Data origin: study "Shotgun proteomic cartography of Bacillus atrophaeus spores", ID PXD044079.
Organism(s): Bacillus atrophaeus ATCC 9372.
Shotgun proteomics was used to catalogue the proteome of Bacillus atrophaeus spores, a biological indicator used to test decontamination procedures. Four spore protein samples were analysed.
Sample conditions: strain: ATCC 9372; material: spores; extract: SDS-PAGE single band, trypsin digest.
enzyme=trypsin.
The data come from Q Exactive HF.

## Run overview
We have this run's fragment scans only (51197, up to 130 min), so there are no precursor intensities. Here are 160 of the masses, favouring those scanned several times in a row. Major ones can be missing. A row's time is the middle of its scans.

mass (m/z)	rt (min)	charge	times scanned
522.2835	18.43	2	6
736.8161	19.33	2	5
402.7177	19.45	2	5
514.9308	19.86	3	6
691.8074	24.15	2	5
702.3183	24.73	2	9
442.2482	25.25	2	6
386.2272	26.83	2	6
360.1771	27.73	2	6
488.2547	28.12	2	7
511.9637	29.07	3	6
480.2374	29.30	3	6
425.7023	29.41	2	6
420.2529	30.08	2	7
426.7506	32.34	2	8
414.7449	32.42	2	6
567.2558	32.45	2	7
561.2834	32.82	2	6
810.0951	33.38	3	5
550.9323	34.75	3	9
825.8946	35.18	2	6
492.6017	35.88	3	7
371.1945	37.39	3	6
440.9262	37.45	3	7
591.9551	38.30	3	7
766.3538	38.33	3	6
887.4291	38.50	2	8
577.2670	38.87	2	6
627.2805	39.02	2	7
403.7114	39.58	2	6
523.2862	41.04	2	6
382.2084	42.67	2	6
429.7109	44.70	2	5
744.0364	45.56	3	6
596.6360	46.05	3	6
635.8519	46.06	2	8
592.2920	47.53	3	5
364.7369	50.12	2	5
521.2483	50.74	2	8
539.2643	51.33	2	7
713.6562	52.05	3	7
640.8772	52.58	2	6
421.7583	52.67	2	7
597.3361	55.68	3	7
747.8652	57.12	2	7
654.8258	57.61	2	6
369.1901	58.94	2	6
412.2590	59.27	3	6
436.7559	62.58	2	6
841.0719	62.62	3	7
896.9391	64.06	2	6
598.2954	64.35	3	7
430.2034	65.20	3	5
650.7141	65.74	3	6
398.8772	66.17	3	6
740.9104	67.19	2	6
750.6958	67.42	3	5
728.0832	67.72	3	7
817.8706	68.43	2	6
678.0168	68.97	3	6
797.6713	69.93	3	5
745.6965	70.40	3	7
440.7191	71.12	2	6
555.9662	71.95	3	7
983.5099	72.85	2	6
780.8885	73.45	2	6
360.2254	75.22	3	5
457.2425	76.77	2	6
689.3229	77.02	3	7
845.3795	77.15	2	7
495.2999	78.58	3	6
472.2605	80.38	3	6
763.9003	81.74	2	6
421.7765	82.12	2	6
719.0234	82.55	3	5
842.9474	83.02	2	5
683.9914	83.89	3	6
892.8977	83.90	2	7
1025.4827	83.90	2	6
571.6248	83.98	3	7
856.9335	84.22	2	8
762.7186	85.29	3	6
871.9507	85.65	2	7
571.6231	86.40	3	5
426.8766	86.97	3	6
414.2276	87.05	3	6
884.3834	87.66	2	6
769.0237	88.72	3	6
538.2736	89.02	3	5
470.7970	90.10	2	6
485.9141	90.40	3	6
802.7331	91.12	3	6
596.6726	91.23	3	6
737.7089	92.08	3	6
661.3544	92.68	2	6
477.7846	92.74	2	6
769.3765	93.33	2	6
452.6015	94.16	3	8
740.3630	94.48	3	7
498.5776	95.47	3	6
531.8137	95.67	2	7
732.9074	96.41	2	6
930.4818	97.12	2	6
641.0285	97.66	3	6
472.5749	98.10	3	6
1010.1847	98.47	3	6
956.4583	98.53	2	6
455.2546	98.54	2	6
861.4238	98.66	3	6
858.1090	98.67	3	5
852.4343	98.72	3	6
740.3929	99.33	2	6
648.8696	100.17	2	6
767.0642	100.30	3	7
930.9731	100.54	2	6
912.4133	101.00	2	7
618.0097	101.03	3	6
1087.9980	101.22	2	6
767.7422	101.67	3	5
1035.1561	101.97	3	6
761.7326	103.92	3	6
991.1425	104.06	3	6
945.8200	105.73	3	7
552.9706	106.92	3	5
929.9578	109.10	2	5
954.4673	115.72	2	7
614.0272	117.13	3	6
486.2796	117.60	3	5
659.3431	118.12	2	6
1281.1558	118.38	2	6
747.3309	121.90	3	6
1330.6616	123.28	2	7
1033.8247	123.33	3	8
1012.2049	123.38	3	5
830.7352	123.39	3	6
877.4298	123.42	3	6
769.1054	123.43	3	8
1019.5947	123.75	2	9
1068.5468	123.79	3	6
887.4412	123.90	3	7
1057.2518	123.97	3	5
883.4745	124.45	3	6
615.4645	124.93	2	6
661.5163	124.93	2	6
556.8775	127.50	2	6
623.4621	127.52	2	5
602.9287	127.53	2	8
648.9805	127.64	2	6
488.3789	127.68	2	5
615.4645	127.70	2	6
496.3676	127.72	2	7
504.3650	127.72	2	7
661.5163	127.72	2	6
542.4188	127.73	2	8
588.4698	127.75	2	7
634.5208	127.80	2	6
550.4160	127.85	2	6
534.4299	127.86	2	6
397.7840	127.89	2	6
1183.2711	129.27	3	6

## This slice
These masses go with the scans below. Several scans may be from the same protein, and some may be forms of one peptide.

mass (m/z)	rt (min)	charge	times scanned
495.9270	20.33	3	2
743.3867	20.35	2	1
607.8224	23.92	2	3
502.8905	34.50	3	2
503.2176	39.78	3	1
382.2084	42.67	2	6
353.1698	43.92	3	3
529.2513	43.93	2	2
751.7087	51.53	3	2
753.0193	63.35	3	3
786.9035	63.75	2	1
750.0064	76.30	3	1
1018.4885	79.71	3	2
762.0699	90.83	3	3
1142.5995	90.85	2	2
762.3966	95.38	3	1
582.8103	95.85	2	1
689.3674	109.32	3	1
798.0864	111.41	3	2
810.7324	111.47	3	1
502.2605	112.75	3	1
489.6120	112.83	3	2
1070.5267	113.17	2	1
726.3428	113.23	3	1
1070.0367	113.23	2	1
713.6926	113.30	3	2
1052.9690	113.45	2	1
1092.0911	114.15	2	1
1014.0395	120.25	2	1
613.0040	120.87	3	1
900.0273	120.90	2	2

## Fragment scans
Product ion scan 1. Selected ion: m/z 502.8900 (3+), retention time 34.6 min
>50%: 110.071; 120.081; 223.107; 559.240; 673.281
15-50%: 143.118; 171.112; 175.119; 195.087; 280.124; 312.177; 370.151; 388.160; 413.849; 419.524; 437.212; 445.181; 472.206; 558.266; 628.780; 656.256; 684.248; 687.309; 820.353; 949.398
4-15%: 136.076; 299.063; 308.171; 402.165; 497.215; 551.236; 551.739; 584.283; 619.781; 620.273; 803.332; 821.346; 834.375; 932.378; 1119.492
Peptide: SYHGIEFNSC[Carbamidomethyl]HR
Estimated probability: 99%
Other possibilities: none found
From: Uncharacterized protein (BATR1942_03655, A0ABM5LV06)
Fragment ions: {"110.071": "H immonium", "120.081": "F immonium", "136.076": "Y immonium", "143.118": "internal GI-CO", "171.112": "internal GI", "175.119": "y1+", "195.087": "internal HG", "223.107": "a2+", "280.124": "y4++", "308.171": "internal HGI", "312.177": "y2+", "370.151": "b3-H2O+", "388.160": "b3+", "402.165": "y6-NH3++", "419.524": "y10+++", "437.212": "internal HGIE", "445.181": "b4+", "472.206": "y3+", "497.215": "precursor-NH3+++", "551.739": "y9-NH3++", "558.266": "b5+", "559.240": "y4+", "619.781": "y10-H2O++", "620.273": "y10-NH3++", "628.780": "y10++", "656.256": "y5-NH3+", "673.281": "y5+", "687.309": "b6+", "803.332": "y6-NH3+", "820.353": "y6+", "834.375": "b7+", "932.378": "y7-NH3+", "949.398": "y7+", "1119.492": "y9+"}

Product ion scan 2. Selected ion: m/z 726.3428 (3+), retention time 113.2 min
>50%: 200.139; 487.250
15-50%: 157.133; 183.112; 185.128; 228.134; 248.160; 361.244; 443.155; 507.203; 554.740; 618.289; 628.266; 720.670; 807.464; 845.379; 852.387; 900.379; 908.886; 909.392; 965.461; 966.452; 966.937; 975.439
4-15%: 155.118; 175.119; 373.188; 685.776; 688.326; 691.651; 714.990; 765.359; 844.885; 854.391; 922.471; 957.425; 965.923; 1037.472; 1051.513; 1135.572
Peptide: NLNENFDKIEDGFLELTK with a calcium ion in place of two protons (+37.947 Da) (unlocalised)
Estimated probability: 40%
Other possibilities: none found
From: Uncharacterized protein (BATR1942_03655, A0ABM5LV06), if the peptide is right
Fragment ions: {"200.139": "a2+", "228.134": "b2+", "248.160": "y2+", "361.244": "y3+", "507.203": "b8++", "554.740": "b9-H2O++", "628.266": "b10++", "685.776": "b11++", "688.326": "y17+++", "720.670": "precursor-NH3+++", "807.464": "y7+", "844.885": "y14-H2O++", "845.379": "y14-NH3++", "900.379": "b15-NH3++", "908.886": "b15++", "909.392": "b15++ isotope", "966.937": "y16-NH3++", "975.439": "y16++"}

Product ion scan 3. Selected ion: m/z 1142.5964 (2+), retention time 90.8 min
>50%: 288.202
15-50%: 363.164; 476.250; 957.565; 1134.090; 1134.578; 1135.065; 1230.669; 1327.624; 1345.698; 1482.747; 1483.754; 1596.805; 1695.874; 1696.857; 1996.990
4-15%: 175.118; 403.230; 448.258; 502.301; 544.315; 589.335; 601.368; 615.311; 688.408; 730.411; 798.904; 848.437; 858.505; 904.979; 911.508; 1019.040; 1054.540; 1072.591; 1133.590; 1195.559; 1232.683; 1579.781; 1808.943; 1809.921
Peptide: FTNLLVNHDGTDVKEVVDLR
Estimated probability: 99%
Other possibilities: none found
From: Uncharacterized protein (BATR1942_03655, A0ABM5LV06)
Fragment ions: {"175.118": "y1+", "288.202": "y2+", "363.164": "b3+", "403.230": "y3+", "448.258": "a4+", "476.250": "b4+", "502.301": "y4+", "589.335": "b5+", "601.368": "y5+", "688.408": "b6+", "730.411": "y6+", "798.904": "y14++", "848.437": "y15++", "858.505": "y7+", "904.979": "y16++", "957.565": "y8+", "1054.540": "b9+", "1072.591": "y9+", "1133.590": "precursor-H2O++", "1134.090": "precursor-NH3++", "1195.559": "b11-NH3+", "1230.669": "y11+", "1327.624": "b12+", "1345.698": "y12+", "1482.747": "y13+", "1483.754": "y13+ isotope", "1579.781": "y14-NH3+", "1596.805": "y14+", "1695.874": "y15+", "1808.943": "y16+", "1996.990": "b18+"}

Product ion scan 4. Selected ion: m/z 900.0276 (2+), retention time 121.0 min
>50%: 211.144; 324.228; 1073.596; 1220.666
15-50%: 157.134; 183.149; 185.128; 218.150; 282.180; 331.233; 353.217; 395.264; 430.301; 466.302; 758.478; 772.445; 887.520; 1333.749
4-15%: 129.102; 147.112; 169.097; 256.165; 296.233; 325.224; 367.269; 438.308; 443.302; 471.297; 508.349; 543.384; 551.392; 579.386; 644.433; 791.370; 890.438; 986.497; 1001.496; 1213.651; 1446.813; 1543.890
Peptide: LAAPLIFWENTLVIAK
Estimated probability: 99%
Other possibilities: none found
From: Uncharacterized protein (BATR1942_03655, A0ABM5LV06)
Fragment ions: {"129.102": "y1-H2O+", "147.112": "y1+", "157.134": "a2+", "169.097": "internal AP", "183.149": "internal PL-CO", "185.128": "b2+", "211.144": "internal PL", "218.150": "y2+", "256.165": "b3+", "282.180": "internal APL", "324.228": "internal PLI", "325.224": "a4+", "331.233": "y3+", "353.217": "b4+", "395.264": "internal APLI", "430.301": "y4+", "438.308": "a5+", "466.302": "b5+", "471.297": "internal PLIF", "543.384": "y5+", "551.392": "a6+", "579.386": "b6+", "644.433": "y6+", "758.478": "y7+", "772.445": "y13++", "887.520": "y8+", "1073.596": "y9+", "1220.666": "y10+", "1333.749": "y11+", "1543.890": "y13+"}

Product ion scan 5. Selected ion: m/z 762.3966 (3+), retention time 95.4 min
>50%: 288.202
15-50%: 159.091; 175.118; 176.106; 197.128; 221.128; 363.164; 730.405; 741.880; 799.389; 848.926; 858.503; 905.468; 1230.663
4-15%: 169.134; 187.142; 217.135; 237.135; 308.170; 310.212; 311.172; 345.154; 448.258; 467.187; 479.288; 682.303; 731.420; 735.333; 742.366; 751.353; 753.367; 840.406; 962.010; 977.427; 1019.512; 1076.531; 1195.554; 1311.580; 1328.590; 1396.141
Relative to scan 3, this peptide measures about 0.99 Da heavier. Shared peaks include scan 3's b3+, y1+, y2+, y6+, y7+ and y11+. Shifted by that mass, divided by the ion's charge: scan 3's y14++ to 799.389, y15++ to 848.926, y16++ to 905.468.
Peptide: FTNLLVN[Deamidated]HDGTDVKEVVDLR
Estimated probability: 95%
Other possibilities: none found
From: Uncharacterized protein (BATR1942_03655, A0ABM5LV06)
Fragment ions: {"175.118": "y1+", "221.128": "a2+", "288.202": "y2+", "345.154": "b3-H2O+", "363.164": "b3+", "467.187": "internal VN[Deamidated]HD", "479.288": "y8++", "730.405": "y6+", "741.880": "y13++", "799.389": "y14++", "840.406": "y15-NH3++", "848.926": "y15++", "858.503": "y7+", "905.468": "y16++", "962.010": "y17++", "1230.663": "y11+", "1311.580": "b12-NH3+"}

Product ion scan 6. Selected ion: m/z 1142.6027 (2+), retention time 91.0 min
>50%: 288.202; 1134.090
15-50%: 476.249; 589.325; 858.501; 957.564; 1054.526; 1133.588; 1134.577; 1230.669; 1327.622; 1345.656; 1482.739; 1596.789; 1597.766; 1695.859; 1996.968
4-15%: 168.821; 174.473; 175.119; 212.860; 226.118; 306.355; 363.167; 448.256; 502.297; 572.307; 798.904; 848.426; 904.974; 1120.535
The same precursor as scan 3 and at about the same time. Recurring here: that scan's y8+, y11+, y13+, y14+, y14++, y15+, y15++ and y16++.
Peptide: FTNLLVNHDGTDVKEVVDLR
Estimated probability: 99%
Other possibilities: none found
From: Uncharacterized protein (BATR1942_03655, A0ABM5LV06)
Fragment ions: {"175.119": "y1+", "288.202": "y2+", "363.167": "b3+", "448.256": "a4+", "476.249": "b4+", "502.297": "y4+", "572.307": "b5-NH3+", "589.325": "b5+", "798.904": "y14++", "848.426": "y15++", "858.501": "y7+", "904.974": "y16++", "957.564": "y8+", "1054.526": "b9+", "1133.588": "precursor-H2O++", "1134.090": "precursor-NH3++", "1230.669": "y11+", "1327.622": "b12+", "1482.739": "y13+", "1596.789": "y14+", "1695.859": "y15+", "1996.968": "b18+"}

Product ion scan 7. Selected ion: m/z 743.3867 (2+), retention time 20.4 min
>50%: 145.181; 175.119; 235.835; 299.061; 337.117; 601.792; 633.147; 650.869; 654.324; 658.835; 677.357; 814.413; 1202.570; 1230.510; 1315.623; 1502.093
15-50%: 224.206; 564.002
Peptide: VALDATTHSTAKDR
Estimated probability: 90%
Other possibilities: none found
From: Uncharacterized protein (BATR1942_03655, A0ABM5LV06)
Fragment ions: {"175.119": "y1+", "601.792": "y11++", "677.357": "y6+", "814.413": "y7+", "1202.570": "y11+"}

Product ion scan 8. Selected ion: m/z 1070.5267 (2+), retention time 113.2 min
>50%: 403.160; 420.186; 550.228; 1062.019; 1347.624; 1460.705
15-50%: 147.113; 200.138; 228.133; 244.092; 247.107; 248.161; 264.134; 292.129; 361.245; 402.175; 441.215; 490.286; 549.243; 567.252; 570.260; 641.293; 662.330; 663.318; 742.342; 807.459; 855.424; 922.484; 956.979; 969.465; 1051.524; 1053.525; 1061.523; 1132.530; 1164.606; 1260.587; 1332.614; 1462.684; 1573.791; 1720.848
Peptide: NLN[Deamidated]ENFDKIEDGFLELTK
Estimated probability: 30%
Other possibilities: NLNENFDKIEDGFLELTK as its M+1 isotope (30%); NLNEN[Deamidated]FDKIEDGFLELTK (25%)
From: Uncharacterized protein (BATR1942_03655, A0ABM5LV06)
Fragment ions, assuming the first: {"147.113": "y1+", "200.138": "a2+", "228.133": "b2+", "248.161": "y2+", "361.245": "y3+", "490.286": "y4+", "807.459": "y7+", "922.484": "y8+", "1051.524": "y9+", "1061.523": "precursor-H2O++", "1062.019": "precursor-NH3++", "1164.606": "y10+"}

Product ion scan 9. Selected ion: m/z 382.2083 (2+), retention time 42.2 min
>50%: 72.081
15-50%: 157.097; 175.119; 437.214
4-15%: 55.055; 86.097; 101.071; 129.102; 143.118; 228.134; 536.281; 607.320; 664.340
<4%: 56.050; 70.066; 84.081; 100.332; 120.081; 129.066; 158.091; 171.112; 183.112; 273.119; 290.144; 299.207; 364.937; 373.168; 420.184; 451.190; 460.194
Peptide: VGAVFDR
Estimated probability: 99%
Other possibilities: none found
From: Uncharacterized protein (BATR1942_03655, A0ABM5LV06)
Fragment ions: {"72.081": "V immonium", "101.071": "internal GA-CO", "120.081": "F immonium", "129.066": "internal GA", "129.102": "a2+", "143.118": "internal AV-CO", "157.097": "b2+", "158.091": "y1-NH3+", "171.112": "internal AV", "175.119": "y1+", "228.134": "b3+", "273.119": "y2-NH3+", "290.144": "y2+", "420.184": "y3-NH3+", "437.214": "y3+", "536.281": "y4+", "607.320": "y5+", "664.340": "y6+"}

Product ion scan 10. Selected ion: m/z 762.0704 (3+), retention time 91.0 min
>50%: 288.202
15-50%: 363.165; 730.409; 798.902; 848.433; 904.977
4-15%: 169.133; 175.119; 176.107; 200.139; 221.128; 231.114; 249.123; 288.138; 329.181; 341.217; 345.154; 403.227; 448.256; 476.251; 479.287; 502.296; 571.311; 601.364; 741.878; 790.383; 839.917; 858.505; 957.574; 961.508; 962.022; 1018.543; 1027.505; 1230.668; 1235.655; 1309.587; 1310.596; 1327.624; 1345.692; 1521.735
The same neutral mass as scan 6, in a different charge state and at about the same time. Recurring here: scan 6's y2+, y4+, y7+, y8+, y11+, y14++, y15++ and y16++.
Peptide: FTNLLVNHDGTDVKEVVDLR
Estimated probability: 99%
Other possibilities: none found
From: Uncharacterized protein (BATR1942_03655, A0ABM5LV06)
Fragment ions: {"175.119": "y1+", "221.128": "a2+", "231.114": "b2-H2O+", "249.123": "b2+", "288.202": "y2+", "329.181": "internal TNL", "341.217": "internal NLL", "345.154": "b3-H2O+", "363.165": "b3+", "403.227": "y3+", "448.256": "a4+", "476.251": "b4+", "479.287": "y8++", "502.296": "y4+", "601.364": "y5+", "730.409": "y6+", "741.878": "y13++", "790.383": "y14-NH3++", "798.902": "y14++", "839.917": "y15-NH3++", "848.433": "y15++", "858.505": "y7+", "904.977": "y16++", "957.574": "y8+", "961.508": "y17++", "1018.543": "y18++", "1230.668": "y11+", "1310.596": "b12-NH3+", "1327.624": "b12+", "1345.692": "y12+"}

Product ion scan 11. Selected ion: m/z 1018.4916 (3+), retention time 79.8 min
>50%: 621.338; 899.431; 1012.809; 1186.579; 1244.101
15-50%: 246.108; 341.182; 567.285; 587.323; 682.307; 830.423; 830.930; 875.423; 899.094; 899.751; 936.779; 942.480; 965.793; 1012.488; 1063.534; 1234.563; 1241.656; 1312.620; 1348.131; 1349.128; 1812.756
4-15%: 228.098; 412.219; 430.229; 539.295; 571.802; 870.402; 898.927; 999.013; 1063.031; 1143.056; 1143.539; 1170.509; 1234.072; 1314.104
Peptide: SASIAHDSC[Carbamidomethyl]QISHGVFDVGNRIDNLNAR
Estimated probability: 90%
Other possibilities: none found
From: Uncharacterized protein (BATR1942_03655, A0ABM5LV06)
Fragment ions: {"228.098": "b3-H2O+", "246.108": "b3+", "341.182": "b4-H2O+", "412.219": "b5-H2O+", "430.229": "b5+", "567.285": "b6+", "571.802": "y10++", "587.323": "y5+", "621.338": "y11++", "682.307": "b7+", "830.423": "y15++", "830.930": "y15++ isotope", "942.480": "y17++", "965.793": "y26+++", "999.013": "y18++", "1012.488": "precursor-H2O+++", "1012.809": "precursor-NH3+++", "1063.031": "y19++", "1063.534": "y19++ isotope", "1143.056": "y20++", "1170.509": "b11+", "1186.579": "y21++", "1234.072": "b23++", "1234.563": "b23++ isotope", "1241.656": "y11+", "1244.101": "y22++", "1312.620": "y23++", "1348.131": "y24++", "1812.756": "b17+"}

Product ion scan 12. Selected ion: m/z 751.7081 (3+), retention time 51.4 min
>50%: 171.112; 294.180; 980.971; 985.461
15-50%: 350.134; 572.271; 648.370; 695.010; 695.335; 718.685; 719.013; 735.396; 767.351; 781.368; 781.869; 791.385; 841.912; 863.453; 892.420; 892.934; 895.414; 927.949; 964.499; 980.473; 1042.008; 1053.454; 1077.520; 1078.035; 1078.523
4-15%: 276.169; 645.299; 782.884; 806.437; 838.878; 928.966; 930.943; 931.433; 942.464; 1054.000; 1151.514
Peptide: VALDATTHSTAKDRVDYDFK
Estimated probability: 99%
Other possibilities: none found
From: Uncharacterized protein (BATR1942_03655, A0ABM5LV06)
Fragment ions: {"171.112": "b2+", "276.169": "y2-H2O+", "294.180": "y2+", "572.271": "y4+", "695.010": "y18+++", "718.685": "y19+++", "719.013": "y19+++ isotope", "791.385": "y13++", "841.912": "y14++", "892.420": "y15++", "927.949": "y16++", "942.464": "y7+", "980.473": "b18++", "980.971": "b18++ isotope", "985.461": "y17++", "1042.008": "y18++", "1054.000": "b19++", "1077.520": "y19++"}

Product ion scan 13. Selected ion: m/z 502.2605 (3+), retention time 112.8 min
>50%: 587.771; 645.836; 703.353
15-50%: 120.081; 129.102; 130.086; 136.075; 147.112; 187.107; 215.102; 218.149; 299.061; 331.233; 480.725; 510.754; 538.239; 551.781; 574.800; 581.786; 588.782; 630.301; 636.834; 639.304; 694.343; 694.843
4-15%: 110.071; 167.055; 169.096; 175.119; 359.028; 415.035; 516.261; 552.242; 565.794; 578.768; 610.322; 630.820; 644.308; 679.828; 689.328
Peptide: VDAAPAIQAALDLAK with a calcium ion in place of two protons (+37.947 Da) (unlocalised)
Estimated probability: 90%
Other possibilities: none found
From: Uncharacterized protein (BATR1942_03655, A0ABM5LV06)
Fragment ions: {"129.102": "y1-H2O+", "130.086": "y1-NH3+", "147.112": "y1+", "169.096": "internal AP", "187.107": "a2+", "215.102": "b2+", "218.149": "y2+", "331.233": "y3+", "565.794": "y11-H2O++", "574.800": "y11++", "610.322": "y12++", "636.834": "y13-H2O++", "645.836": "y13++", "694.343": "y14-H2O++", "694.843": "y14-NH3++", "703.353": "y14++"}

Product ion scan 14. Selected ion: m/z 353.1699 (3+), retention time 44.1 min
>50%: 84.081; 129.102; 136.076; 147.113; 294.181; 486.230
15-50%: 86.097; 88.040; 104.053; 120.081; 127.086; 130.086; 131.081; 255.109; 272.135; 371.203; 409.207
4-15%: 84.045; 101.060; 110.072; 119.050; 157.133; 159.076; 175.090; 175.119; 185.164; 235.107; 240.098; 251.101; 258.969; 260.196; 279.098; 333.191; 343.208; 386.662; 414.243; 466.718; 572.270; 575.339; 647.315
Peptide: DRVDYDFK
Estimated probability: 99%
Other possibilities: none found
From: Uncharacterized protein (BATR1942_03655, A0ABM5LV06)
Fragment ions: {"84.081": "K-NH3 immonium", "88.040": "a1+", "120.081": "F immonium", "129.102": "y1-H2O+", "130.086": "y1-NH3+", "136.076": "Y immonium", "147.113": "y1+", "235.107": "b4-NH3++", "251.101": "internal DY-CO", "255.109": "b2-NH3+", "272.135": "b2+", "279.098": "internal DY", "294.181": "y2+", "343.208": "a3+", "371.203": "b3+", "409.207": "y3+", "486.230": "b4+", "572.270": "y4+"}

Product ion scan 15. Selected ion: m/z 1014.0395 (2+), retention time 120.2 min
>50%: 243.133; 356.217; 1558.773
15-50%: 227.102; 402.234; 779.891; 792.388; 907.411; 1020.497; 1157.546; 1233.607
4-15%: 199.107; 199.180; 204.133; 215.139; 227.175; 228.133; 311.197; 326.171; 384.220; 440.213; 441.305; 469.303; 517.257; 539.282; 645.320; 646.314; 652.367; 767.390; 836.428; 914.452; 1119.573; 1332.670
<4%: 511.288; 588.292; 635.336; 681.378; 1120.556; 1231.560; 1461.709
Peptide: LELLPEVNVLDFGADPTGK
Estimated probability: 99%
Other possibilities: none found
From: Uncharacterized protein (BATR1942_03655, A0ABM5LV06)
Fragment ions: {"199.107": "internal PT", "199.180": "internal LL-CO", "204.133": "y2+", "215.139": "a2+", "227.102": "internal PE", "227.175": "internal LL", "243.133": "b2+", "326.171": "internal PEV", "356.217": "b3+", "384.220": "y4-H2O+", "402.234": "y4+", "440.213": "internal PEVN", "441.305": "a4+", "469.303": "b4+", "517.257": "y5+", "539.282": "internal PEVNV", "588.292": "y6+", "645.320": "y7+", "652.367": "internal PEVNVL", "779.891": "y15++", "792.388": "y8+", "836.428": "y16++", "907.411": "y9+", "1020.497": "y10+", "1119.573": "y11+", "1233.607": "y12+", "1332.670": "y13+", "1461.709": "y14+", "1558.773": "y15+"}

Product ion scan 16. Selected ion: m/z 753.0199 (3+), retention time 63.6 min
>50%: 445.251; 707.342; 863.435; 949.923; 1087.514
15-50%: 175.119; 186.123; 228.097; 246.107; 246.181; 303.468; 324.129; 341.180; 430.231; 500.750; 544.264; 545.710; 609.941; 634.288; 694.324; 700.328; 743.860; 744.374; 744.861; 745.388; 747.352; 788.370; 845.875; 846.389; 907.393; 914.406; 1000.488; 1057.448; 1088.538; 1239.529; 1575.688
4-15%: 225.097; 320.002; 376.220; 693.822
Relative to scan 11, the neutral mass is about 796.42 Da lighter. The peaks in common include that scan's b3+ and b5+. Shifted by that mass, divided by the ion's charge: scan 11's y11+ to 445.251 (y4+ here), y17++ to 544.264 (y10++ here), y20++ to 744.861 (y13++ here), y21++ to 788.370 (y14++ here), y22++ to 845.875 (y15++ here).
Peptide: SASIAHDSC[Carbamidomethyl]QISHGVFDVGNR
Estimated probability: 99%
Other possibilities: none found
From: Uncharacterized protein (BATR1942_03655, A0ABM5LV06)
Fragment ions: {"175.119": "y1+", "225.097": "internal SH", "228.097": "b3-H2O+", "246.107": "b3+", "324.129": "internal AHD", "341.180": "b4-H2O+", "430.231": "b5+", "445.251": "y4+", "500.750": "y9++", "544.264": "y10++", "700.328": "y19+++", "707.342": "y6+", "744.861": "y13++", "747.352": "precursor-NH3+++", "788.370": "y14++", "845.875": "y15++", "863.435": "y8+", "914.406": "y16++", "949.923": "y17++", "1000.488": "y9+", "1057.448": "b10+", "1087.514": "y10+", "1239.529": "b12-H2O+"}

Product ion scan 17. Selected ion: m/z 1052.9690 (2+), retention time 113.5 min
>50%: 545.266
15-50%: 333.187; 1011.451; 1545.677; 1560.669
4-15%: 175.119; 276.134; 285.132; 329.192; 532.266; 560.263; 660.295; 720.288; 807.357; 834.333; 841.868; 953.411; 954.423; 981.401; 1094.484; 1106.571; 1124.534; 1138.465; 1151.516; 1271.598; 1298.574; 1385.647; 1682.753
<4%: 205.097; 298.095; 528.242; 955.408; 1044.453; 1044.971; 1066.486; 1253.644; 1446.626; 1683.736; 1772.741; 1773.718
Peptide: FGAFHC[Carbamidomethyl]NFLGFFDPDGTR
Estimated probability: 99%
Other possibilities: none found
From: Uncharacterized protein (BATR1942_03655, A0ABM5LV06)
Fragment ions: {"175.119": "y1+", "205.097": "b2+", "276.134": "b3+", "285.132": "internal FH", "298.095": "internal HC[Carbamidomethyl]", "333.187": "y3+", "528.242": "y5-NH3+", "532.266": "a5+", "545.266": "y5+", "560.263": "b5+", "660.295": "y6+", "720.288": "b6+", "807.357": "y7+", "834.333": "b7+", "841.868": "y14++", "953.411": "a8+", "954.423": "y8+", "981.401": "b8+", "1011.451": "y9+", "1044.453": "precursor-NH3++", "1066.486": "a9+", "1094.484": "b9+", "1124.534": "y10+", "1151.516": "b10+", "1271.598": "y11+", "1298.574": "b11+", "1385.647": "y12+", "1545.677": "y13+", "1560.669": "b13+", "1772.741": "b15+"}

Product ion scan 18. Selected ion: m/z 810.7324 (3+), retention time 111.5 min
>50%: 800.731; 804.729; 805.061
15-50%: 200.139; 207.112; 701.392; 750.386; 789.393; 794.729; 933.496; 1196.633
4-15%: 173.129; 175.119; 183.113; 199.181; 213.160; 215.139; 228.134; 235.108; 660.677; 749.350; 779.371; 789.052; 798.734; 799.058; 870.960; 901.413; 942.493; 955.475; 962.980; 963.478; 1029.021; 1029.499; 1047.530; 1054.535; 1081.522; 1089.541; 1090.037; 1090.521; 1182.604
Peptide: SFSEAIQIDLAQRPGVFGPFGR, carrying a calcium ion in place of two protons (+37.947 Da) at an undetermined site
Estimated probability: 40%
Other possibilities: none found
From: Uncharacterized protein (BATR1942_03655, A0ABM5LV06), if the peptide is right
Fragment ions: {"175.119": "y1+", "207.112": "a2+", "235.108": "b2+", "701.392": "y13++", "749.350": "b13++", "804.729": "precursor-H2O+++", "805.061": "precursor-NH3+++", "933.496": "y9+", "1089.541": "y20-H2O++", "1090.037": "y20-NH3++"}

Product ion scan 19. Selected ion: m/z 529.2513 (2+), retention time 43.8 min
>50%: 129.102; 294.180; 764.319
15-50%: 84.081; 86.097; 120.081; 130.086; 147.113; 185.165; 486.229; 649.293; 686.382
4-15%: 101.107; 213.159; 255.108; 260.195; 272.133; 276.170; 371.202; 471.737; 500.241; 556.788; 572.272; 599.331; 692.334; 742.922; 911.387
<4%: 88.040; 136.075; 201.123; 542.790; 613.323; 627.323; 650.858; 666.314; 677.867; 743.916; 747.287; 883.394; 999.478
The same neutral mass as scan 14, at another charge and at about the same time. Shared peaks include that scan's b2+, b3+, b4+, y1+, y2+ and y4+.
Peptide: DRVDYDFK
Estimated probability: 99%
Other possibilities: none found
From: Uncharacterized protein (BATR1942_03655, A0ABM5LV06)
Fragment ions: {"84.081": "K-NH3 immonium", "88.040": "a1+", "101.107": "K immonium", "120.081": "F immonium", "129.102": "y1-H2O+", "130.086": "y1-NH3+", "136.075": "Y immonium", "147.113": "y1+", "255.108": "b2-NH3+", "272.133": "b2+", "276.170": "y2-H2O+", "294.180": "y2+", "371.202": "b3+", "471.737": "y7++", "486.229": "b4+", "572.272": "y4+", "649.293": "b5+", "747.287": "b6-NH3+", "764.319": "b6+", "883.394": "a7+", "911.387": "b7+"}

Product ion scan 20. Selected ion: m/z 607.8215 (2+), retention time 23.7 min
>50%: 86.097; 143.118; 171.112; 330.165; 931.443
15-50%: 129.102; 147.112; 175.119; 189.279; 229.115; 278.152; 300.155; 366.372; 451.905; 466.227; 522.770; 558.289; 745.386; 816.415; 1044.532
Relative to scan 12, this peptide measures about 1038.47 Da lighter. The peaks in common include scan 12's b2+. Moved by the same mass, divided by the ion's charge: scan 12's y17++ to 466.227 (y9++ here), y18++ to 522.770 (y10++ here), y19++ to 558.289 (y11++ here).
Peptide: VALDATTHSTAK
Estimated probability: 99%
Other possibilities: none found
From: Uncharacterized protein (BATR1942_03655, A0ABM5LV06)
Fragment ions: {"86.097": "L/I immonium", "129.102": "y1-H2O+", "143.118": "a2+", "147.112": "y1+", "171.112": "b2+", "300.155": "internal ALD", "466.227": "y9++", "522.770": "y10++", "558.289": "y11++", "745.386": "y7+", "816.415": "y8+", "931.443": "y9+", "1044.532": "y10+"}

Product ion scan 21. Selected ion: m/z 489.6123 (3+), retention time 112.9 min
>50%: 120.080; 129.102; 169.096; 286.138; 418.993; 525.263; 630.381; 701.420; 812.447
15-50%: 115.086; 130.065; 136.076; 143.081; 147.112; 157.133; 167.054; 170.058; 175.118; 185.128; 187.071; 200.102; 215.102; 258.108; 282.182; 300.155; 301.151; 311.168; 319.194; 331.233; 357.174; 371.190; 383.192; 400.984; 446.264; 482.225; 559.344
Relative to scan 13, the neutral mass is about 37.94 Da lighter. Recurring here: that scan's b2+, y1+ and y3+.
Peptide: VDAAPAIQAALDLAK
Estimated probability: 99%
Other possibilities: none found
From: Uncharacterized protein (BATR1942_03655, A0ABM5LV06)
Fragment ions: {"115.086": "internal AA-CO", "129.102": "y1-H2O+", "143.081": "internal AA", "147.112": "y1+", "157.133": "internal AI-CO", "169.096": "internal AP", "185.128": "internal AI", "187.071": "internal DA", "200.102": "internal QA", "215.102": "b2+", "258.108": "internal DAA", "282.182": "internal PAI", "286.138": "b3+", "300.155": "internal ALD", "311.168": "internal AAPA", "331.233": "y3+", "357.174": "b4+", "371.190": "internal AALD", "446.264": "y4+", "525.263": "b6+", "559.344": "y5+", "630.381": "y6+", "701.420": "y7+", "812.447": "y8-NH3+"}

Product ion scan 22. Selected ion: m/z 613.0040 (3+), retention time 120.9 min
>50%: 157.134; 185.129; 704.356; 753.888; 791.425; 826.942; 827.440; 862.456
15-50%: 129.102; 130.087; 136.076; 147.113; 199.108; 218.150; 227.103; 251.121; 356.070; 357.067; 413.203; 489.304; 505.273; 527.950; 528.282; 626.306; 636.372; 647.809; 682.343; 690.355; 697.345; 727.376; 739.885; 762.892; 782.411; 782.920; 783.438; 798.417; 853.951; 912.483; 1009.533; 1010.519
Peptide: LAAPLIFWENTLVIAK + a calcium ion in place of two protons (+37.947 Da) (site open)
Estimated probability: 40%
Other possibilities: none found
From: Uncharacterized protein (BATR1942_03655, A0ABM5LV06), if the peptide is right
Fragment ions: {"129.102": "y1-H2O+", "130.087": "y1-NH3+", "147.113": "y1+", "157.134": "a2+", "185.129": "b2+", "218.150": "y2+", "527.950": "y13+++", "528.282": "y13+++ isotope", "782.411": "y13-H2O++", "791.425": "y13++", "826.942": "y14++", "827.440": "y14++ isotope", "853.951": "y15-NH3++", "862.456": "y15++"}

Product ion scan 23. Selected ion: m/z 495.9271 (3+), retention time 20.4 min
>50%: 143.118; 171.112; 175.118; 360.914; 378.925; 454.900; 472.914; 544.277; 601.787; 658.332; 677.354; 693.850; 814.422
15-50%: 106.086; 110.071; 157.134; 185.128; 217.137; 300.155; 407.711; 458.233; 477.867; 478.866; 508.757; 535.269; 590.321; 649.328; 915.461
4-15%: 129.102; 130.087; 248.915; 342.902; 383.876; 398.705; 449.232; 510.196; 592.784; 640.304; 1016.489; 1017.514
The same neutral mass as scan 7, in a different charge state and at about the same time. Recurring here: scan 7's y1+, y6+ and y11++.
Peptide: VALDATTHSTAKDR
Estimated probability: 99%
Other possibilities: none found
From: Uncharacterized protein (BATR1942_03655, A0ABM5LV06)
Fragment ions: {"110.071": "H immonium", "143.118": "a2+", "157.134": "internal AL-CO", "171.112": "b2+", "175.118": "y1+", "185.128": "internal AL", "300.155": "internal ALD", "398.705": "y7-H2O++", "407.711": "y7++", "449.232": "y8-H2O++", "458.233": "y8++", "508.757": "y9++", "535.269": "y10-H2O++", "544.277": "y10++", "590.321": "y5+", "592.784": "y11-H2O++", "601.787": "y11++", "649.328": "y12-H2O++", "658.332": "y12++", "677.354": "y6+", "693.850": "y13++", "915.461": "y8+"}

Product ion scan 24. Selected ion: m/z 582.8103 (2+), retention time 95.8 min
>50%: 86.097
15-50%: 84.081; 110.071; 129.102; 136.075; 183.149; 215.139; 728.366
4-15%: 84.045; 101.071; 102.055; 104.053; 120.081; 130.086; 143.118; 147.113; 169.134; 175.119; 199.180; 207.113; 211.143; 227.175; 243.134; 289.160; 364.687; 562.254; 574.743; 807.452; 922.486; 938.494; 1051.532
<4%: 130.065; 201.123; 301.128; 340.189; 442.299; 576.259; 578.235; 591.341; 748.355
Peptide: IEDGFLELTK
Estimated probability: 99%
Other possibilities: none found
From: Uncharacterized protein (BATR1942_03655, A0ABM5LV06)
Fragment ions: {"84.045": "E-H2O immonium", "84.081": "K-NH3 immonium", "86.097": "L/I immonium", "102.055": "E immonium", "120.081": "F immonium", "129.102": "y1-H2O+", "130.086": "y1-NH3+", "147.113": "y1+", "215.139": "a2+", "243.134": "b2+", "562.254": "b5+", "807.452": "y7+", "922.486": "y8+", "1051.532": "y9+"}

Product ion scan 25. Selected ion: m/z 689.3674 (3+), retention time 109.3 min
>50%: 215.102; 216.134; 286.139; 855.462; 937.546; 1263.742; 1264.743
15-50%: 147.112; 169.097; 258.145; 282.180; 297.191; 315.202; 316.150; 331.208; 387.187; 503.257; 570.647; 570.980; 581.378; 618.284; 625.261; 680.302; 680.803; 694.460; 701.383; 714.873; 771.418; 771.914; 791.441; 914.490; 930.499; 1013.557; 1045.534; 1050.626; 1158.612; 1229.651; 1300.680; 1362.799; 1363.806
Against scan 21, the neutral mass is about 599.27 Da heavier. Recurring here: scan 21's b2+ and b3+. Shifted by that mass: scan 21's y3+ to 930.499 (y9+ here), y4+ to 1045.534 (y10+ here), y5+ to 1158.612 (y11+ here), y6+ to 1229.651 (y12+ here), y7+ to 1300.680 (y13+ here).
Peptide: VDAAPAIQAALDLAKN[Deamidated]GDGVR
Estimated probability: 99%
Other possibilities: none found
From: Uncharacterized protein (BATR1942_03655, A0ABM5LV06)
Fragment ions: {"215.102": "b2+", "258.145": "a3+", "282.180": "internal PAI", "286.139": "b3+", "331.208": "y3+", "503.257": "y5+", "618.284": "y6+", "714.873": "y14++", "771.418": "y15++", "771.914": "y15++ isotope", "855.462": "y17++", "930.499": "y9+", "1045.534": "y10+", "1158.612": "y11+", "1229.651": "y12+", "1300.680": "y13+"}

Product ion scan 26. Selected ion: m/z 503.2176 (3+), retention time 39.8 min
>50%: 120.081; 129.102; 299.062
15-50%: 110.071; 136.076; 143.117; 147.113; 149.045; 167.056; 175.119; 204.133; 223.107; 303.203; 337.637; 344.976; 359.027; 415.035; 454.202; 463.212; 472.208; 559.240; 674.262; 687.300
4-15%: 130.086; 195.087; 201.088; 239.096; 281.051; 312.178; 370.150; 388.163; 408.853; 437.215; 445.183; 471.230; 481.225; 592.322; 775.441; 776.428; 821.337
Compared with scan 1, this peptide measures about 0.98 Da heavier. Recurring here: that scan's b3+, b4+, y1+, y2+, y3+ and y4+. Moved by the same mass: that scan's y5+ to 674.262, y6+ to 821.337.
Peptide: SYHGIEFN[Deamidated]SC[Carbamidomethyl]HR
Estimated probability: 99%
Other possibilities: none found
From: Uncharacterized protein (BATR1942_03655, A0ABM5LV06)
Fragment ions: {"110.071": "H immonium", "120.081": "F immonium", "136.076": "Y immonium", "175.119": "y1+", "223.107": "a2+", "312.178": "y2+", "337.637": "y5++", "370.150": "b3-H2O+", "388.163": "b3+", "437.215": "internal HGIE", "445.183": "b4+", "472.208": "y3+", "559.240": "y4+", "674.262": "y5+", "821.337": "y6+"}

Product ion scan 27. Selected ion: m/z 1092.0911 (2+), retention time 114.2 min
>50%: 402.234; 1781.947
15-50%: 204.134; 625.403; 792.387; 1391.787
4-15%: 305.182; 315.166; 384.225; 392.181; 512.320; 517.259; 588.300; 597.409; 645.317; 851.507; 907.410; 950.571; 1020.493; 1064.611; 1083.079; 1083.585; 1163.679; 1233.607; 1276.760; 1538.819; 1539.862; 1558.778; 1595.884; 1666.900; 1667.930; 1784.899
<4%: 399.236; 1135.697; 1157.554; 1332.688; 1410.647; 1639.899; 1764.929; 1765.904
Against scan 15, the neutral mass is about 156.10 Da heavier. Recurring here: scan 15's y6+, y7+, y8+, y9+, y10+, y12+, y13+ and y15+. Moved by the same mass: scan 15's b2+ to 399.236 (b3+ here), b3+ to 512.320 (b4+ here), b4+ to 625.403 (b5+ here).
Peptide: RLELLPEVNVLDFGADPTGK
Estimated probability: 99%
Other possibilities: none found
From: Uncharacterized protein (BATR1942_03655, A0ABM5LV06)
Fragment ions: {"204.134": "y2+", "305.182": "y3+", "384.225": "y4-H2O+", "399.236": "b3+", "402.234": "y4+", "512.320": "b4+", "517.259": "y5+", "588.300": "y6+", "597.409": "a5+", "625.403": "b5+", "645.317": "y7+", "792.387": "y8+", "851.507": "b7+", "907.410": "y9+", "950.571": "b8+", "1020.493": "y10+", "1064.611": "b9+", "1083.079": "precursor-H2O++", "1083.585": "precursor-NH3++", "1163.679": "b10+", "1233.607": "y12+", "1276.760": "b11+", "1332.688": "y13+", "1391.787": "b12+", "1558.778": "y15+", "1595.884": "b14+", "1666.900": "b15+", "1764.929": "b16-NH3+", "1781.947": "b16+"}

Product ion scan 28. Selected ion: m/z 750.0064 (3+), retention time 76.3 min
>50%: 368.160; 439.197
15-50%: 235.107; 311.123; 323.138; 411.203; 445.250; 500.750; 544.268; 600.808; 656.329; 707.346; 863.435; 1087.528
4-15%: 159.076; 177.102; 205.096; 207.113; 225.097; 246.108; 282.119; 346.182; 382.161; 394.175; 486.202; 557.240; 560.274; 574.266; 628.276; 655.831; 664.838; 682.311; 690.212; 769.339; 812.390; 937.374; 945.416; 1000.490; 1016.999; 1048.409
Compared with scan 16, this peptide measures about 9.04 Da lighter. Shared peaks include scan 16's b3+, y4+, y6+, y8+, y9+, y9++, y10+ and y10++. Moved by the same mass, divided by the ion's charge: that scan's b10+ to 1048.409, y17++ to 945.416.
Peptide: SASIAHDSC[Trioxidation]QISHGVFDVGNR
Estimated probability: 90%
Other possibilities: none found
From: Uncharacterized protein (BATR1942_03655, A0ABM5LV06)
Fragment ions: {"159.076": "b2+", "225.097": "internal SH", "246.108": "b3+", "282.119": "internal SHG", "346.182": "y3+", "445.250": "y4+", "500.750": "y9++", "544.268": "y10++", "560.274": "y5+", "600.808": "y11++", "655.831": "y12-H2O++", "656.329": "y12-NH3++", "664.838": "y12++", "682.311": "b7+", "707.346": "y6+", "769.339": "b8+", "863.435": "y8+", "945.416": "y17++", "1000.490": "y9+", "1048.409": "b10+", "1087.528": "y10+"}

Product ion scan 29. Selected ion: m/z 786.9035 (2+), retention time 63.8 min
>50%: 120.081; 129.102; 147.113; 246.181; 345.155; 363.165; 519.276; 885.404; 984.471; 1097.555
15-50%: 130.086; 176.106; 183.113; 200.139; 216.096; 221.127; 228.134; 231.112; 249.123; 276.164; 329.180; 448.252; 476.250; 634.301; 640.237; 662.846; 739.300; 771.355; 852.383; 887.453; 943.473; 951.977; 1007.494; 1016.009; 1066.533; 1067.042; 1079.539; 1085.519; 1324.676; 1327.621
Against scan 3, the neutral mass is about 711.39 Da lighter. Recurring here: that scan's b3+, b4+ and b12+. Moved by the same mass: that scan's y8+ to 246.181 (y2+ here), y11+ to 519.276 (y5+ here), y12+ to 634.301 (y6+ here), y13+ to 771.355 (y7+ here), y14+ to 885.404 (y8+ here).
Peptide: FTNLLVNHDGTDVK
Estimated probability: 99%
Other possibilities: none found
From: Uncharacterized protein (BATR1942_03655, A0ABM5LV06)
Fragment ions: {"120.081": "F immonium", "129.102": "y1-H2O+", "130.086": "y1-NH3+", "147.113": "y1+", "200.139": "internal NL-CO", "216.096": "internal TN", "221.127": "a2+", "228.134": "internal NL", "231.112": "b2-H2O+", "246.181": "y2+", "249.123": "b2+", "329.180": "internal TNL", "345.155": "b3-H2O+", "363.165": "b3+", "448.252": "a4+", "476.250": "b4+", "519.276": "y5+", "634.301": "y6+", "662.846": "y12++", "771.355": "y7+", "885.404": "y8+", "984.471": "y9+", "1079.539": "y10-H2O+", "1097.555": "y10+", "1324.676": "y12+", "1327.621": "b12+"}

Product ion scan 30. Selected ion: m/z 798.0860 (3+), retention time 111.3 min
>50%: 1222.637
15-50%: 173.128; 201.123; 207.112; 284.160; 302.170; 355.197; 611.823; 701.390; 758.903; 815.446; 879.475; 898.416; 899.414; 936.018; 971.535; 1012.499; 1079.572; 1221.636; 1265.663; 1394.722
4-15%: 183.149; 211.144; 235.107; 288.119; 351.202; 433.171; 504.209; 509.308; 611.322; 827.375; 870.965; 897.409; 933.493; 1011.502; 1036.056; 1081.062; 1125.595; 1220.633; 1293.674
Peptide: SFSEAIQIDLAQRPGVFGPFGR
Estimated probability: 90%
Other possibilities: none found
From: Uncharacterized protein (BATR1942_03655, A0ABM5LV06)
Fragment ions: {"207.112": "a2+", "235.107": "b2+", "288.119": "internal SEA", "433.171": "b4-H2O+", "504.209": "b5-H2O+", "701.390": "y13++", "758.903": "y14++", "815.446": "y15++", "870.965": "y16-NH3++", "879.475": "y16++", "933.493": "y9+", "936.018": "y17++", "971.535": "y18++", "1036.056": "y19++", "1079.572": "y20++", "1081.062": "b20++"}
Probably co-isolated: SITAPLLANMTEFGK, 2+, precursor 796.92. Ions: b2+ 201.123, b3+ 302.170, y3+ 351.202, y8+ 897.409, y11+ 1220.633

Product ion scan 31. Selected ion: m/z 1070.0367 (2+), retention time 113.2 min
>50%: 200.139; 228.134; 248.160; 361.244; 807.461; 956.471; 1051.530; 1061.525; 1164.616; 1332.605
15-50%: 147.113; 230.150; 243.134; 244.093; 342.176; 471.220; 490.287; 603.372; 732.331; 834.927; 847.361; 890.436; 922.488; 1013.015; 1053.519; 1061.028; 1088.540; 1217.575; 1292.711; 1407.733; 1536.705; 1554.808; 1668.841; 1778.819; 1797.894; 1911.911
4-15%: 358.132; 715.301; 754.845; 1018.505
Relative to scan 24, the neutral mass is about 974.45 Da heavier. Recurring here: that scan's y1+, y7+, y8+ and y9+. Moved by the same mass: that scan's b2+ to 1217.575 (b10+ here), b5+ to 1536.705 (b13+ here).
Peptide: NLNENFDKIEDGFLELTK
Estimated probability: 99%
Other possibilities: none found
From: Uncharacterized protein (BATR1942_03655, A0ABM5LV06)
Fragment ions: {"147.113": "y1+", "200.139": "a2+", "228.134": "b2+", "230.150": "y2-H2O+", "243.134": "internal IE", "244.093": "internal NE", "248.160": "y2+", "342.176": "b3+", "361.244": "y3+", "471.220": "b4+", "490.287": "y4+", "603.372": "y5+", "715.301": "b6-NH3+", "732.331": "b6+", "807.461": "y7+", "834.927": "y14++", "847.361": "b7+", "890.436": "y15-H2O++", "922.488": "y8+", "956.471": "y16++", "1013.015": "y17++", "1051.530": "y9+", "1061.028": "precursor-H2O++", "1061.525": "precursor-NH3++", "1088.540": "b9+", "1164.616": "y10+", "1217.575": "b10+", "1292.711": "y11+", "1332.605": "b11+", "1407.733": "y12+", "1536.705": "b13+", "1554.808": "y13+", "1668.841": "y14+", "1778.819": "b15+", "1797.894": "y15+"}

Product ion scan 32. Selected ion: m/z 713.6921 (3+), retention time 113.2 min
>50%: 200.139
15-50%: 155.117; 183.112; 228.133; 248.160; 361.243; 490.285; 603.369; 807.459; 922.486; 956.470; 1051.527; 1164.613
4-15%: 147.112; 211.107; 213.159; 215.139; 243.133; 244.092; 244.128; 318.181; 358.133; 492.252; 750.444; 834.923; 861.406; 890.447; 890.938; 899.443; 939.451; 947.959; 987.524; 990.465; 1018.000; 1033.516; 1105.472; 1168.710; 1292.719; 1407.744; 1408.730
The same neutral mass as scan 31, in a different charge state and at about the same time. Shared peaks include that scan's y5+, y7+, y8+, y9+, y10+, y12+, y14++ and y16++.
Peptide: NLNENFDKIEDGFLELTK
Estimated probability: 99%
Other possibilities: none found
From: Uncharacterized protein (BATR1942_03655, A0ABM5LV06)
Fragment ions: {"147.112": "y1+", "200.139": "a2+", "211.107": "b2-NH3+", "215.139": "internal LT", "228.133": "b2+", "243.133": "internal IE", "244.092": "internal NE", "244.128": "internal DK", "248.160": "y2+", "318.181": "internal GFL", "358.133": "internal NEN", "361.243": "y3+", "490.285": "y4+", "603.369": "y5+", "750.444": "y6+", "807.459": "y7+", "834.923": "y14++", "890.447": "y15-H2O++", "890.938": "y15-NH3++", "899.443": "y15++", "922.486": "y8+", "947.959": "y16-NH3++", "956.470": "y16++", "1033.516": "y9-H2O+", "1051.527": "y9+", "1164.613": "y10+", "1407.744": "y12+"}

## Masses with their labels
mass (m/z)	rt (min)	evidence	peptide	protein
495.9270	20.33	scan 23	VALDATTHSTAKDR	Uncharacterized protein (A0ABM5LV06)
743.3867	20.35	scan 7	VALDATTHSTAKDR	Uncharacterized protein (A0ABM5LV06)
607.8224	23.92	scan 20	VALDATTHSTAK	Uncharacterized protein (A0ABM5LV06)
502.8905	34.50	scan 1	SYHGIEFNSC[Carbamidomethyl]HR	Uncharacterized protein (A0ABM5LV06)
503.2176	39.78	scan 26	SYHGIEFN[Deamidated]SC[Carbamidomethyl]HR	Uncharacterized protein (A0ABM5LV06)
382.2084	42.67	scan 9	VGAVFDR	Uncharacterized protein (A0ABM5LV06)
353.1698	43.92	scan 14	DRVDYDFK	Uncharacterized protein (A0ABM5LV06)
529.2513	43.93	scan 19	DRVDYDFK	Uncharacterized protein (A0ABM5LV06)
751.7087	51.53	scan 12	VALDATTHSTAKDRVDYDFK	Uncharacterized protein (A0ABM5LV06)
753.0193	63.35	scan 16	SASIAHDSC[Carbamidomethyl]QISHGVFDVGNR	Uncharacterized protein (A0ABM5LV06)
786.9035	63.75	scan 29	FTNLLVNHDGTDVK	Uncharacterized protein (A0ABM5LV06)
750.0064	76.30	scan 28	SASIAHDSC[Trioxidation]QISHGVFDVGNR	Uncharacterized protein (A0ABM5LV06)
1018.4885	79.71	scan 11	SASIAHDSC[Carbamidomethyl]QISHGVFDVGNRIDNLNAR	Uncharacterized protein (A0ABM5LV06)
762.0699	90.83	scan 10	FTNLLVNHDGTDVKEVVDLR	Uncharacterized protein (A0ABM5LV06)
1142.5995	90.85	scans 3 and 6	FTNLLVNHDGTDVKEVVDLR	Uncharacterized protein (A0ABM5LV06)
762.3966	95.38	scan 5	FTNLLVN[Deamidated]HDGTDVKEVVDLR	Uncharacterized protein (A0ABM5LV06)
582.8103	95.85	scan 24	IEDGFLELTK	Uncharacterized protein (A0ABM5LV06)
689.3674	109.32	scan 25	VDAAPAIQAALDLAKN[Deamidated]GDGVR	Uncharacterized protein (A0ABM5LV06)
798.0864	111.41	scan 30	SFSEAIQIDLAQRPGVFGPFGR	Uncharacterized protein (A0ABM5LV06)
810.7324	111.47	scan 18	SFSEAIQIDLAQRPGVFGPFGR and a calcium ion in place of two protons (+37.947 Da), position not fixed by the fragments (only a guess)	Uncharacterized protein (A0ABM5LV06), if the peptide is right
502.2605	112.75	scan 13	VDAAPAIQAALDLAK with a calcium ion in place of two protons (+37.947 Da) (unlocalised)	Uncharacterized protein (A0ABM5LV06)
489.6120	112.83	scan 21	VDAAPAIQAALDLAK	Uncharacterized protein (A0ABM5LV06)
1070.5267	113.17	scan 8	NLN[Deamidated]ENFDKIEDGFLELTK (modification uncertain)	Uncharacterized protein (A0ABM5LV06)
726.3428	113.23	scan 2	NLNENFDKIEDGFLELTK + a calcium ion in place of two protons (+37.947 Da) (site open) (only a guess)	Uncharacterized protein (A0ABM5LV06), if the peptide is right
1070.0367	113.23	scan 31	NLNENFDKIEDGFLELTK	Uncharacterized protein (A0ABM5LV06)
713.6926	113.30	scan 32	NLNENFDKIEDGFLELTK	Uncharacterized protein (A0ABM5LV06)
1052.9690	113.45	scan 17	FGAFHC[Carbamidomethyl]NFLGFFDPDGTR	Uncharacterized protein (A0ABM5LV06)
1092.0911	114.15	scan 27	RLELLPEVNVLDFGADPTGK	Uncharacterized protein (A0ABM5LV06)
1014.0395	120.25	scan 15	LELLPEVNVLDFGADPTGK	Uncharacterized protein (A0ABM5LV06)
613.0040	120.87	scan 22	LAAPLIFWENTLVIAK and a calcium ion in place of two protons (+37.947 Da), position not fixed by the fragments (only a guess)	Uncharacterized protein (A0ABM5LV06), if the peptide is right
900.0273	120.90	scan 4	LAAPLIFWENTLVIAK	Uncharacterized protein (A0ABM5LV06)

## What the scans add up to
- Scans 1, 3, 4, 5, 6, 7, 8, 9, 10, 11, 12, 13, 14, 15, 16, 17, 19, 20, 21, 23, 24, 25, 26, 27, 28, 29, 30, 31 and 32: 19 peptides of Uncharacterized protein (BATR1942_03655, A0ABM5LV06). These scans cover residues 9-15, 20-37, 44-111, 116-156, 167-182 and 254-305 of its 636 residues. Scans 2, 18 and 22 may belong here too.